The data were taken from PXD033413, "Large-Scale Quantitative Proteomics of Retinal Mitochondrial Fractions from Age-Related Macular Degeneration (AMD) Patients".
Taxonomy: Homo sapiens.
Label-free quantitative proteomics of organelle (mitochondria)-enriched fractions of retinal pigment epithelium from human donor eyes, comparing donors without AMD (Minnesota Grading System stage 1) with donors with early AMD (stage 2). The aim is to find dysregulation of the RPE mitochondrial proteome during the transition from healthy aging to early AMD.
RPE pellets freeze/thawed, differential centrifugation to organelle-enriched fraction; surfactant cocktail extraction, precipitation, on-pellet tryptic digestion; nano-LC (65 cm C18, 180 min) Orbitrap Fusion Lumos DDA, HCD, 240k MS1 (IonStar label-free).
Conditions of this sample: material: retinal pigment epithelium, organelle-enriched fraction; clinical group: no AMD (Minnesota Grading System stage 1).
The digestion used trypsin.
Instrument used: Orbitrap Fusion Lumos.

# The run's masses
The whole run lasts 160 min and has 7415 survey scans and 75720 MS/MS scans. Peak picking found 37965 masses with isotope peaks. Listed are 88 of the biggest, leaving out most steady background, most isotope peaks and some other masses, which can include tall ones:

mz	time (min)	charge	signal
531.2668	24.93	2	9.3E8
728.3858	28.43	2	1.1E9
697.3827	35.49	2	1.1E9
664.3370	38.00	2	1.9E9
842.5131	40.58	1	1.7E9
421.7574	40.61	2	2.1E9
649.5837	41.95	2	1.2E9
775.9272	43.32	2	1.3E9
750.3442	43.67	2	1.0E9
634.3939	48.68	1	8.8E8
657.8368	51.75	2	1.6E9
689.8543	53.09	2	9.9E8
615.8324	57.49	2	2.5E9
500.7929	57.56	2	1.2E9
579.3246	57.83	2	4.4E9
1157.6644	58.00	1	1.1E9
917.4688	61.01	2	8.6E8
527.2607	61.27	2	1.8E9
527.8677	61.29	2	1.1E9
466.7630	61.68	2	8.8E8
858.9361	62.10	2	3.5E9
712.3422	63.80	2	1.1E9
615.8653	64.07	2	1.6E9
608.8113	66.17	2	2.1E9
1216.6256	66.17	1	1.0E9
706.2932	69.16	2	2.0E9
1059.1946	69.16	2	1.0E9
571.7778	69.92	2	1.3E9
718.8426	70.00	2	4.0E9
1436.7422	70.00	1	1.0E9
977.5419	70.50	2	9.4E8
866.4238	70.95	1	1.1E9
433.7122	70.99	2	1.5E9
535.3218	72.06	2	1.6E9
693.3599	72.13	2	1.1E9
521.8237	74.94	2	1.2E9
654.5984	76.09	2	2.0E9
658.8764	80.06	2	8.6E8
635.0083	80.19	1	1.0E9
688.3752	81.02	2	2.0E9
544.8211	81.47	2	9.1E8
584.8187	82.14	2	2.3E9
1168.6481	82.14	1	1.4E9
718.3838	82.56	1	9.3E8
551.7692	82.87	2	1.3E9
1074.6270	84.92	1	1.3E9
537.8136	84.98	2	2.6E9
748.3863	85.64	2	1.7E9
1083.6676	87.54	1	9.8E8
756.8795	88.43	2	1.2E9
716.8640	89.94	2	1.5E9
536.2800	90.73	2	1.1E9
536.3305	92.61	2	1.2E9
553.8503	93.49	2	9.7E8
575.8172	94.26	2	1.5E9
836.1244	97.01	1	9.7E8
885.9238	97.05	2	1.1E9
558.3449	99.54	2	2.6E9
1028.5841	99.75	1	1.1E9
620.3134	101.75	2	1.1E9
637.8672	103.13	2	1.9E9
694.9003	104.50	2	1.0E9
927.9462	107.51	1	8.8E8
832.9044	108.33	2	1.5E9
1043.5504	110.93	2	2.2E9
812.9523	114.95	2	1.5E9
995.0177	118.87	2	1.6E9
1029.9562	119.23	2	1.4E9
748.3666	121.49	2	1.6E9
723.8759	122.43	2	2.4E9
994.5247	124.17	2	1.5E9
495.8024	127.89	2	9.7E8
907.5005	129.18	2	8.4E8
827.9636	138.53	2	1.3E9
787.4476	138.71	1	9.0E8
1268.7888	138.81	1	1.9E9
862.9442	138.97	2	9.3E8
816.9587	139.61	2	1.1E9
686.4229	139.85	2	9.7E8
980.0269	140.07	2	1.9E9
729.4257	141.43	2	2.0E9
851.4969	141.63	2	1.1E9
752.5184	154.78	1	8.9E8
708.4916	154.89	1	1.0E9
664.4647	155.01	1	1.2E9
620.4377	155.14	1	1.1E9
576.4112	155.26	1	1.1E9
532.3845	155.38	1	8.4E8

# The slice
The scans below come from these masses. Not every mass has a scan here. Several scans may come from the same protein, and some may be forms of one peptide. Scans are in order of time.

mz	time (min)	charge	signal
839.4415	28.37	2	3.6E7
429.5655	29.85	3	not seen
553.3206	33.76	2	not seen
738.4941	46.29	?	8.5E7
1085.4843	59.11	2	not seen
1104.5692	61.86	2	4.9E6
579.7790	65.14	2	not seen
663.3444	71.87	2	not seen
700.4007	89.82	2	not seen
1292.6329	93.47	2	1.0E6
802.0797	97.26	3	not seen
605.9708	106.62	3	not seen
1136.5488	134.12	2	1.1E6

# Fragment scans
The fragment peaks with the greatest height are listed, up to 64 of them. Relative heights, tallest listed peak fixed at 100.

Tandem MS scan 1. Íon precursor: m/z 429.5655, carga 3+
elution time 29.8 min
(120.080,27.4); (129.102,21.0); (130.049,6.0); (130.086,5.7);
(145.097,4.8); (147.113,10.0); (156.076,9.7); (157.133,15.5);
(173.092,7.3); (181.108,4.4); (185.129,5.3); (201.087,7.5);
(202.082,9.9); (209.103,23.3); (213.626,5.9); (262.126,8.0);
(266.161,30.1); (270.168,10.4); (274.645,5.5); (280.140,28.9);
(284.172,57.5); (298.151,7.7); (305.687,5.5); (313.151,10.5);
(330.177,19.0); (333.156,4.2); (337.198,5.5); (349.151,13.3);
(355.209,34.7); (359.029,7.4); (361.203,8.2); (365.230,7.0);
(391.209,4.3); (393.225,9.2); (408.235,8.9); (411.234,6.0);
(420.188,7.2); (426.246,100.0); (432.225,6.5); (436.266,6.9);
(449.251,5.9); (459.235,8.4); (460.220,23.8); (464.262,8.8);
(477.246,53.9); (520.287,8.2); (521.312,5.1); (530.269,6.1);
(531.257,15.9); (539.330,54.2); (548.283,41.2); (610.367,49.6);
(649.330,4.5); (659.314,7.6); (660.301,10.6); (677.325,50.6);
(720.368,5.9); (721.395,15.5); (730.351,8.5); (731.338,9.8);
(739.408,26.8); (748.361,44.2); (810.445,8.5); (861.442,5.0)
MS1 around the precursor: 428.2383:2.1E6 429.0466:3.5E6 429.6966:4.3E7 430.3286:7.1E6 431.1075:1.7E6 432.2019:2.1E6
Top candidate: KSNFAEALAAHK [99%]
From: Protein disulfide-isomerase (P4HB, P07237)
Peak annotations: 147.113 (y1) | 284.172 (y2) | 355.209 (y3) | 426.246 (y4) | 213.626 (y4²⁺) | 539.330 (y5) | 270.168 (y5²⁺) | 610.367 (y6) | 305.687 (y6²⁺) | 739.408 (y7) | 810.445 (y8) | 330.177 (b3) | 477.246 (b4) | 548.283 (b5) | 274.645 (b5²⁺) | 677.325 (b6) | 748.361 (b7) | 861.442 (b8) | 129.102 (y1-H2O) | 130.086 (y1-NH3) | 266.161 (y2-H2O) | 337.198 (y3-H2O) | 408.235 (y4-H2O) | 721.395 (y7-H2O) | 361.203 (y7-H2O²⁺) | 313.151 (b3-NH3) | 459.235 (b4-H2O) | 460.220 (b4-NH3) | 530.269 (b5-H2O) | 531.257 (b5-NH3) | 659.314 (b6-H2O) | 660.301 (b6-NH3) | 730.351 (b7-H2O) | 731.338 (b7-NH3) | 449.251 (a4) | 520.287 (a5) | 649.330 (a6) | 720.368 (a7) | 157.133 (int. AL-CO) | 173.092 (int. AE-CO) | 181.108 (int. AH-CO) | 185.129 (int. AL) | 201.087 (int. AE) | 202.082 (int. SN) | 209.103 (int. AH) | 280.140 (int. AAH) | 333.156 (int. NFA) | 349.151 (int. SNF) | 393.225 (int. LAAH) | 420.188 (int. SNFA) | 120.080 (immonium F)

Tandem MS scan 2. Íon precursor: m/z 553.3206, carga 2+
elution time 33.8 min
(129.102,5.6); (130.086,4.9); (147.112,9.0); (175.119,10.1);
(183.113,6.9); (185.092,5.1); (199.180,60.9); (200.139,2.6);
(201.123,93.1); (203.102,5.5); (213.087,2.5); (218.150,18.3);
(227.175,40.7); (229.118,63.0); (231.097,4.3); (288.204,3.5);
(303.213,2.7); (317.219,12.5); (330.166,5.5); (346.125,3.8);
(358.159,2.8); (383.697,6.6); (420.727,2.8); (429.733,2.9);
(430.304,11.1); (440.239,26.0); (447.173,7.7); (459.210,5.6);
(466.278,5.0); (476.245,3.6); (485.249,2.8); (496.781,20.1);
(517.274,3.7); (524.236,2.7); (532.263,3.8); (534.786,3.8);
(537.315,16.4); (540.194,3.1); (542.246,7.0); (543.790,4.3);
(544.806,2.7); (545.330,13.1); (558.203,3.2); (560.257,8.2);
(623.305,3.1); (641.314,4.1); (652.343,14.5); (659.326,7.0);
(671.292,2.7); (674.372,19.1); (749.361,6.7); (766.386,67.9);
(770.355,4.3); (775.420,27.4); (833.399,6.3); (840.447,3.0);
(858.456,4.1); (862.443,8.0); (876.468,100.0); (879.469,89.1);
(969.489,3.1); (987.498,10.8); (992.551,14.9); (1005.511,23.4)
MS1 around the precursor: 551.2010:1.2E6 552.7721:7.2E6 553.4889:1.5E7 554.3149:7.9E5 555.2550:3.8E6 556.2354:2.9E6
Top candidate: ILINDAYKR [99%]
From: Mitochondrial inner membrane m-AAA protease component AFG3L2 (AFG3L2, Q9Y4W6)
Peak annotations: 175.119 (y1) | 303.213 (y2) | 466.278 (y3) | 537.315 (y4) | 652.343 (y5) | 766.386 (y6) | 383.697 (y6²⁺) | 879.469 (y7) | 440.239 (y7²⁺) | 992.551 (y8) | 496.781 (y8²⁺) | 227.175 (b2) | 749.361 (y6-NH3) | 862.443 (y7-NH3) | 199.180 (a2) | 544.806 (precursor-NH3²⁺)
Probably co-isolated: VETTEDLVAK, charge 2, m/z 552.79; its peaks: 147.112 (y1) | 218.150 (y2) | 229.118 (b2) | 317.219 (y3) | 330.166 (b3) | 430.304 (y4) | 545.330 (y5) | 560.257 (b5) | 674.372 (y6) | 775.420 (y7) | 876.468 (y8) | 1005.511 (y9)

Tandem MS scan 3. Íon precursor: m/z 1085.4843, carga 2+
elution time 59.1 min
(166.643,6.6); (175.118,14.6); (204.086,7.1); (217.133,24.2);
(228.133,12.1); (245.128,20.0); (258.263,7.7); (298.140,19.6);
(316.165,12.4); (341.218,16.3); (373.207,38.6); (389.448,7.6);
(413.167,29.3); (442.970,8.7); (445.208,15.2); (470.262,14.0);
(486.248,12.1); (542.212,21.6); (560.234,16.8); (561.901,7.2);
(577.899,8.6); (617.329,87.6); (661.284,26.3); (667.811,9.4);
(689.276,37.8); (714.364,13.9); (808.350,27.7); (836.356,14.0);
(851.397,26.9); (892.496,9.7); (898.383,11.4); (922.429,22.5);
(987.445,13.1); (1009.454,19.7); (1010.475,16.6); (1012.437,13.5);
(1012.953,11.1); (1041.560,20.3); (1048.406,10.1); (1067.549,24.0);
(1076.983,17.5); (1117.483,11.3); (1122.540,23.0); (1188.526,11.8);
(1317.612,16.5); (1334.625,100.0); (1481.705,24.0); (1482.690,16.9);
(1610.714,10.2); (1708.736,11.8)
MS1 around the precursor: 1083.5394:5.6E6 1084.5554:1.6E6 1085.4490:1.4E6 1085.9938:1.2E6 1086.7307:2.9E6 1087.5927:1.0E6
Top candidate: FPAEDEFPDLSAHNNHMAK [99%]
From: Creatine kinase B-type (CKB, P12277)
Peak annotations: 486.248 (y4) | 851.397 (y7) | 922.429 (y8) | 1009.454 (y9) | 1122.540 (y10) | 1334.625 (y12) | 667.811 (y12²⁺) | 1481.705 (y13) | 1610.714 (y14) | 245.128 (b2) | 316.165 (b3) | 445.208 (b4) | 560.234 (b5) | 689.276 (b6) | 836.356 (b7) | 1048.406 (b9) | 1012.437 (b18²⁺) | 1317.612 (y12-NH3) | 1708.736 (y15-NH3) | 217.133 (a2) | 661.284 (a6) | 808.350 (a7) | 1076.983 (precursor-NH3²⁺) | 298.140 (int. PAE) | 413.167 (int. PAED) | 542.212 (int. PAEDE)

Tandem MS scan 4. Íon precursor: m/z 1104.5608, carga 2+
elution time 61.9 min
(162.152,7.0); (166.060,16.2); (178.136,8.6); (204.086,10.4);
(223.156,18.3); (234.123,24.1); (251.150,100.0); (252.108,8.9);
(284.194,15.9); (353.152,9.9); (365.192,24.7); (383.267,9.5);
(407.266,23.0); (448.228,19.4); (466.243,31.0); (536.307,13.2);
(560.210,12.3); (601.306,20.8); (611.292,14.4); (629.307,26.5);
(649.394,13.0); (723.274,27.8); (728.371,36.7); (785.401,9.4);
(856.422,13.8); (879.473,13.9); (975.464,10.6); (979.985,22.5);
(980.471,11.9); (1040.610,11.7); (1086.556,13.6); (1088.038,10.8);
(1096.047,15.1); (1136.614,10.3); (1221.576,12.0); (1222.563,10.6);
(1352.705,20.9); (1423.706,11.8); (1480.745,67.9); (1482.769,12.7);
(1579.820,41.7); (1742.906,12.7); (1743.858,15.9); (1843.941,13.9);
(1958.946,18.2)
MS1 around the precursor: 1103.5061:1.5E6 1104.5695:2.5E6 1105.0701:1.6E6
Top candidate: LHNTYVGASEKETELEFLK [99%]
From: Tyrosine-protein phosphatase non-receptor type 13 (PTPN13, Q12923)
Peak annotations: 407.266 (y3) | 536.307 (y4) | 649.394 (y5) | 879.473 (y7) | 1136.614 (y9) | 1352.705 (y11) | 1423.706 (y12) | 1480.745 (y13) | 1579.820 (y14) | 1742.906 (y15) | 1843.941 (y16) | 251.150 (b2) | 365.192 (b3) | 466.243 (b4) | 629.307 (b5) | 728.371 (b6) | 785.401 (b7) | 856.422 (b8) | 448.228 (b4-H2O) | 611.292 (b5-H2O) | 223.156 (a2) | 601.306 (a5) | 1096.047 (precursor-NH3²⁺) | 252.108 (int. HN)

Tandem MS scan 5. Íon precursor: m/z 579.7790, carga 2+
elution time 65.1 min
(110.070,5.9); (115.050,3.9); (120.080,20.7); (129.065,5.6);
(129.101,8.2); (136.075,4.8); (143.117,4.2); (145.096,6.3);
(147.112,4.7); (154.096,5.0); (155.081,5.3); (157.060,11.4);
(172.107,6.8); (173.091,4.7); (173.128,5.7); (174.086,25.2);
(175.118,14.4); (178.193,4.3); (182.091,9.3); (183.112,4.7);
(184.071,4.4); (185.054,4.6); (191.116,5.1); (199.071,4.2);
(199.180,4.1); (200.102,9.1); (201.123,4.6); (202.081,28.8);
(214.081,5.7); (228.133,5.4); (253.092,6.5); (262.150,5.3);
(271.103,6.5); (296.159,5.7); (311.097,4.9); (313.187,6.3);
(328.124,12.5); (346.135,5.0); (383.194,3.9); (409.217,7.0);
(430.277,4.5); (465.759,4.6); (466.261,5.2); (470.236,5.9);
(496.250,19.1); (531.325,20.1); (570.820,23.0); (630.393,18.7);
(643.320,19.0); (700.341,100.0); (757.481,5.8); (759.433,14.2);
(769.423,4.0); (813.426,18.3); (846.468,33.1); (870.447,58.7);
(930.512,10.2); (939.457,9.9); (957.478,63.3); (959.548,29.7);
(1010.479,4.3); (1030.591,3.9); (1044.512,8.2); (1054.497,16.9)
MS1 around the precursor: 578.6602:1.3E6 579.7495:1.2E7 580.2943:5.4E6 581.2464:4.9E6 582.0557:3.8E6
Top candidate: NSSGLGFSFSR [99%]
From: Tyrosine-protein phosphatase non-receptor type 13 (PTPN13, Q12923)
Peak annotations: 175.118 (y1) | 262.150 (y2) | 409.217 (y3) | 496.250 (y4) | 643.320 (y5) | 700.341 (y6) | 813.426 (y7) | 870.447 (y8) | 957.478 (y9) | 1044.512 (y10) | 202.081 (b2) | 346.135 (b4) | 939.457 (y9-H2O) | 470.236 (y9-H2O²⁺) | 184.071 (b2-H2O) | 185.054 (b2-NH3) | 271.103 (b3-H2O) | 328.124 (b4-H2O) | 174.086 (a2) | 228.133 (int. GLG) | 120.080 (immonium F)
Probably co-isolated: QALSEVTAALR, charge 2, m/z 579.83; its peaks: 200.102 (b2) | 313.187 (b3) | 430.277 (y4) | 531.325 (y5) | 630.393 (y6) | 759.433 (y7) | 846.468 (y8) | 959.548 (y9) | 1030.591 (y10)

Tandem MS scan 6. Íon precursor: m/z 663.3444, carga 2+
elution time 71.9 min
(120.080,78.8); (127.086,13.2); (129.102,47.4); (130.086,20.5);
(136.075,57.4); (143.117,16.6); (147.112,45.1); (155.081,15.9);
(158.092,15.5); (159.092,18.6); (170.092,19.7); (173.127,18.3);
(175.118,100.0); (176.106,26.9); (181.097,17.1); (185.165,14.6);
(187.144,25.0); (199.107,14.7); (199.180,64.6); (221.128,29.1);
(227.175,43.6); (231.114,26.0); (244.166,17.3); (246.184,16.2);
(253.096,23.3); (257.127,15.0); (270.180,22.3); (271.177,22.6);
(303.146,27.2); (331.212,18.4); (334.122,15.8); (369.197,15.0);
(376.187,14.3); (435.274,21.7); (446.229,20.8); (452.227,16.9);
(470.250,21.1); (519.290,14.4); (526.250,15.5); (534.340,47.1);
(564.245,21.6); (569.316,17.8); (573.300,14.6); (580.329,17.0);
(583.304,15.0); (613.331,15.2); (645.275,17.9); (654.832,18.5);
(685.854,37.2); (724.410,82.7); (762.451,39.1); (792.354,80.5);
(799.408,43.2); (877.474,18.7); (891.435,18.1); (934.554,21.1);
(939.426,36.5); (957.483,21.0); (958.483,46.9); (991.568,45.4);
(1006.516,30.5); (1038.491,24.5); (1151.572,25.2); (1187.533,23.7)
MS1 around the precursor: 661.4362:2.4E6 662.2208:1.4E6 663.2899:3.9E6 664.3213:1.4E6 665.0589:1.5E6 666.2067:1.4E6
Top candidate: YREDLDFVLR [99%]
From: Multidrug resistance-associated protein 1 (ABCC1, P33527)
Peak annotations: 175.118 (y1) | 534.340 (y4) | 762.451 (y6) | 877.474 (y7) | 1006.516 (y8) | 564.245 (b4) | 792.354 (b6) | 939.426 (b7) | 1038.491 (b8) | 1151.572 (b9) | 158.092 (y1-NH3) | 271.177 (y2-NH3) | 573.300 (y9-NH3²⁺) | 303.146 (b2-NH3) | 654.832 (precursor-NH3²⁺) | 376.187 (int. LDF) | 120.080 (immonium F) | 136.075 (immonium Y)

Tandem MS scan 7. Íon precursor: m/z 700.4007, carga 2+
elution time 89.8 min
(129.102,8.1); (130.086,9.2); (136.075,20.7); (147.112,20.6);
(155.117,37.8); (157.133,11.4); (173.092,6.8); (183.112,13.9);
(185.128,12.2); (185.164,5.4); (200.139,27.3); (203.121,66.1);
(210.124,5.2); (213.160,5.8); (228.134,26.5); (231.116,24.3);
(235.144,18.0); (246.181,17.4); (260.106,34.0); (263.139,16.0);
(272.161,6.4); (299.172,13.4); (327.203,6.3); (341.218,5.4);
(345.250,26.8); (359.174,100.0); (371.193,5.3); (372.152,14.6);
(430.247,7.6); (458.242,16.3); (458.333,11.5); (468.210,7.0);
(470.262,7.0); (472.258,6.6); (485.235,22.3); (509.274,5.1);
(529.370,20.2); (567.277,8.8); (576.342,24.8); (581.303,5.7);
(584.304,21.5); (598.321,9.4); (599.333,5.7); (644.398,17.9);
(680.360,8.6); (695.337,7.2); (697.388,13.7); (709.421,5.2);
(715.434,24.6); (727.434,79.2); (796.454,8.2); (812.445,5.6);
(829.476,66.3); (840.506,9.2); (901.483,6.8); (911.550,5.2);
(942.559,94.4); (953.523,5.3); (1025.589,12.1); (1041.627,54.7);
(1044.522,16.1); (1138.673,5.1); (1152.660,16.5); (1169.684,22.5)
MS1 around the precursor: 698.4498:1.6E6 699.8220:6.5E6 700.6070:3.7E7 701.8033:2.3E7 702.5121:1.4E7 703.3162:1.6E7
Top candidate: VMQVLNADAIVVK [99%]
From: Staphylococcal nuclease domain-containing protein 1 (SND1, Q7KZF4)
Peak annotations: 147.112 (y1) | 246.181 (y2) | 345.250 (y3) | 458.333 (y4) | 529.370 (y5) | 644.398 (y6) | 715.434 (y7) | 829.476 (y8) | 942.559 (y9) | 1041.627 (y10) | 1169.684 (y11) | 231.116 (b2) | 359.174 (b3) | 458.242 (b4) | 129.102 (y1-H2O) | 130.086 (y1-NH3) | 812.445 (y8-NH3) | 1152.660 (y11-NH3) | 576.342 (y11-H2O²⁺) | 203.121 (a2) | 430.247 (a4) | 157.133 (int. AI-CO) | 185.128 (int. AI) | 185.164 (int. VL-CO) | 200.139 (int. QV-CO) | 213.160 (int. VL) | 228.134 (int. QV) | 260.106 (int. MQ) | 299.172 (int. LNA) | 327.203 (int. VLN) | 341.218 (int. QVL) | 371.193 (int. ADAI) | 372.152 (int. NADA) | 472.258 (int. MQVL)

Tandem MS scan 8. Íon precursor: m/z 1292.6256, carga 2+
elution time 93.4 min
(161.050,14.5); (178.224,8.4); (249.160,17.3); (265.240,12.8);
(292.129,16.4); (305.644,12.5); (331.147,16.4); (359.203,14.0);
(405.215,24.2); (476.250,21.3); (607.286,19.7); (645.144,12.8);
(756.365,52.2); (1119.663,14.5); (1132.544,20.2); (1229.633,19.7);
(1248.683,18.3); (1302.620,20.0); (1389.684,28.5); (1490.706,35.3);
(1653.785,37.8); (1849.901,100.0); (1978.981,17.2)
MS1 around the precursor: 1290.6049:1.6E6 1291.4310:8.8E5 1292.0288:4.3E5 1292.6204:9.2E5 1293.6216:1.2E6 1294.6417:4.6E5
Top candidate: LYQAMQPVYTSGIYNVGPENPSR [99%]
From: Tensin-3 (TNS3, Q68CZ2)
Peak annotations: 359.203 (y3) | 756.365 (y7) | 1132.544 (y10) | 1302.620 (y12) | 1389.684 (y13) | 1490.706 (y14) | 1653.785 (y15) | 1849.901 (y17) | 405.215 (b3) | 476.250 (b4) | 607.286 (b5) | 249.160 (a2) | 292.129 (int. YQ)

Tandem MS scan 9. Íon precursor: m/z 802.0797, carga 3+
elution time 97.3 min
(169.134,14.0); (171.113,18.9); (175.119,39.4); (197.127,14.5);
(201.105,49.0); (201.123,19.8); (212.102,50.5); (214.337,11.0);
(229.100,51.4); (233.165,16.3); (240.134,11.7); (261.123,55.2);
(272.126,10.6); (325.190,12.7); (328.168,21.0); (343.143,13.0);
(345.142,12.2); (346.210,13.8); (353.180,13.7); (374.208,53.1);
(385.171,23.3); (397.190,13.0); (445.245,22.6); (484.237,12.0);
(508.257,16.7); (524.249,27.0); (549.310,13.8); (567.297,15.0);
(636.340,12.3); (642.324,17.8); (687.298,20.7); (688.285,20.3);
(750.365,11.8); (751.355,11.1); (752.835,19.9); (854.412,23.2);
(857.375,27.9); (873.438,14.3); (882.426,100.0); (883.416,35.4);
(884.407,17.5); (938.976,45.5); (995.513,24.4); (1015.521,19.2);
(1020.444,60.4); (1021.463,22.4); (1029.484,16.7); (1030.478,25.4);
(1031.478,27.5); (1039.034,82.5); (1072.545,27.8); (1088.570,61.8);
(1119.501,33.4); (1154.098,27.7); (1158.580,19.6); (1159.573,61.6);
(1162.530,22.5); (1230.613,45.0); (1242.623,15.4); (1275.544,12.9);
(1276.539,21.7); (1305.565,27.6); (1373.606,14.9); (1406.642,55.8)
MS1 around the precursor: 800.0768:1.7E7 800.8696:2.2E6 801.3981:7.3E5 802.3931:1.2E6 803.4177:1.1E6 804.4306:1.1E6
Top candidate: PMVSLLGSGRPTGSPLSAEFSGTR [90%]
From: Tensin-3 (TNS3, Q68CZ2)
Peak annotations: 175.119 (y1) | 567.297 (y5) | 854.412 (y8) | 484.237 (y9²⁺) | 882.426 (y18²⁺) | 938.976 (y19²⁺) | 995.513 (y20²⁺) | 1039.034 (y21²⁺) | 1088.570 (y22²⁺) | 1154.098 (y23²⁺) | 229.100 (b2) | 328.168 (b3) | 524.249 (y10-NH3²⁺) | 873.438 (y18-H2O²⁺) | 397.190 (b4-H2O) | 201.105 (a2)

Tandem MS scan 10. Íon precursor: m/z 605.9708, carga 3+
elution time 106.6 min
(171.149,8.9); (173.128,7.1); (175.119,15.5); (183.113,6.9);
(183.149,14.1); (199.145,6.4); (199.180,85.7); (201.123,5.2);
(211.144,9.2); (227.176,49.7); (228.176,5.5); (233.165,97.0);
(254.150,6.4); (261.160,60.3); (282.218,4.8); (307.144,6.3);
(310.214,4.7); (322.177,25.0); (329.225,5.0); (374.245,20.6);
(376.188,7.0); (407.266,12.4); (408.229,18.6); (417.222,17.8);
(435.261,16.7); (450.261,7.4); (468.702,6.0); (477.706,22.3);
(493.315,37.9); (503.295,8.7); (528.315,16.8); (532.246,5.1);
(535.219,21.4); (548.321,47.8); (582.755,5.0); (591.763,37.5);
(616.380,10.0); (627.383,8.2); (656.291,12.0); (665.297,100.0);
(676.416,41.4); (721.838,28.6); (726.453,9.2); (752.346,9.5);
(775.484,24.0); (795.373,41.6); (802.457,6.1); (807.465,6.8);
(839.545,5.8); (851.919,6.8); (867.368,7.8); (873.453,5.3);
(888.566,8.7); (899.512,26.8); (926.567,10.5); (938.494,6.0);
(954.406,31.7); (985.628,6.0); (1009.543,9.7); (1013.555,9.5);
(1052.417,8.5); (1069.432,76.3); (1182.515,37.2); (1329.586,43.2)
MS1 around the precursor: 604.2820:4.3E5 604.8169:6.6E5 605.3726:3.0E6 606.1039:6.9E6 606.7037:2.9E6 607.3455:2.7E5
Top candidate: ILFIFIDSDHT[Dehydrated]DNQR [35%] / ILFIFIDSD[Dehydrated]HTDNQR [35%] / ILFIFIDSDHTD[Dehydrated]NQR [15%]
Localization is not certain.
From: Protein disulfide-isomerase (P4HB, P07237)
Peak annotations (best match): 175.119 (y1) | 417.222 (y3) | 532.246 (y4) | 752.346 (y6) | 867.368 (y7) | 954.406 (y8) | 477.706 (y8²⁺) | 1069.432 (y9) | 535.219 (y9²⁺) | 1182.515 (y10) | 591.763 (y10²⁺) | 1329.586 (y11) | 665.297 (y11²⁺) | 721.838 (y12²⁺) | 795.373 (y13²⁺) | 851.919 (y14²⁺) | 227.176 (b2) | 374.245 (b3) | 468.702 (y8-H2O²⁺) | 582.755 (y10-H2O²⁺) | 656.291 (y11-H2O²⁺) | 199.180 (a2) | 233.165 (int. LF-CO) | 261.160 (int. LF) | 376.188 (int. FID) | 408.229 (int. FIF)

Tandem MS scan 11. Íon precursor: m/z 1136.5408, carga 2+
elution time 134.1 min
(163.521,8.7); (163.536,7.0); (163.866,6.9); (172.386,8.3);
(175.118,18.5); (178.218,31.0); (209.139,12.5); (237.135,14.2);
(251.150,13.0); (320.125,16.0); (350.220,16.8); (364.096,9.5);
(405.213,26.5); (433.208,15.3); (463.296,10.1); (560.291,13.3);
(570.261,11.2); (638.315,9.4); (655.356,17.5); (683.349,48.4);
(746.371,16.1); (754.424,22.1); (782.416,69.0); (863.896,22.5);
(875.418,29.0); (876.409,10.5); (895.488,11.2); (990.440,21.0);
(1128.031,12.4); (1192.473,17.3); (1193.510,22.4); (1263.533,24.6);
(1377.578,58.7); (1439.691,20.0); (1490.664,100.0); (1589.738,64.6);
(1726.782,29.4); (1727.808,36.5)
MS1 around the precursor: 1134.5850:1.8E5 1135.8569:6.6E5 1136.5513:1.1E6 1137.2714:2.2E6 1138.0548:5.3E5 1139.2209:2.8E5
Top candidate: FGDILHVINASDDEWWQAR [99%]
From: Disks large homolog 1 (DLG1, Q12959)
Peak annotations: 175.118 (y1) | 560.291 (y4) | 746.371 (y5) | 875.418 (y6) | 990.440 (y7) | 1263.533 (y10) | 1377.578 (y11) | 1490.664 (y12) | 1589.738 (y13) | 1726.782 (y14) | 863.896 (y14²⁺) | 320.125 (b3) | 433.208 (b4) | 683.349 (b6) | 782.416 (b7) | 405.213 (a4) | 655.356 (a6) | 754.424 (a7) | 1128.031 (precursor-NH3²⁺) | 209.139 (int. HV-CO) | 237.135 (int. HV) | 251.150 (int. LH) | 350.220 (int. LHV)

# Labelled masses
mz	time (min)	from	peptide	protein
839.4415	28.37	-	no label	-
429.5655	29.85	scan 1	KSNFAEALAAHK	P4HB
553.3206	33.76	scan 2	ILINDAYKR	AFG3L2
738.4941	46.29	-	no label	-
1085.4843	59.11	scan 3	FPAEDEFPDLSAHNNHMAK	CKB
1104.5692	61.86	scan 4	LHNTYVGASEKETELEFLK	PTPN13
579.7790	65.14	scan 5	NSSGLGFSFSR	PTPN13
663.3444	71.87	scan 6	YREDLDFVLR	ABCC1
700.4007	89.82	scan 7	VMQVLNADAIVVK	SND1
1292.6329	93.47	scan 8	LYQAMQPVYTSGIYNVGPENPSR	TNS3
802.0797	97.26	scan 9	PMVSLLGSGRPTGSPLSAEFSGTR	TNS3
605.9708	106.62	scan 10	ILFIFIDSDHT[Dehydrated]DNQR (site uncertain)	P4HB
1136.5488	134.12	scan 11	FGDILHVINASDDEWWQAR	DLG1

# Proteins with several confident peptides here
- Scans 1 and 10: 2 peptides of Protein disulfide-isomerase (P4HB, P07237). These scans cover residues 31-42 and 286-300 of its 508 residues.
- Scans 4 and 5: 2 peptides of Tyrosine-protein phosphatase non-receptor type 13 (PTPN13, Q12923). These scans cover residues 750-768 and 1507-1517 of its 2485 residues.
- Scans 8 and 9: 2 peptides of Tensin-3 (TNS3, Q68CZ2). These scans cover residues 203-225 and 956-979 of its 1445 residues.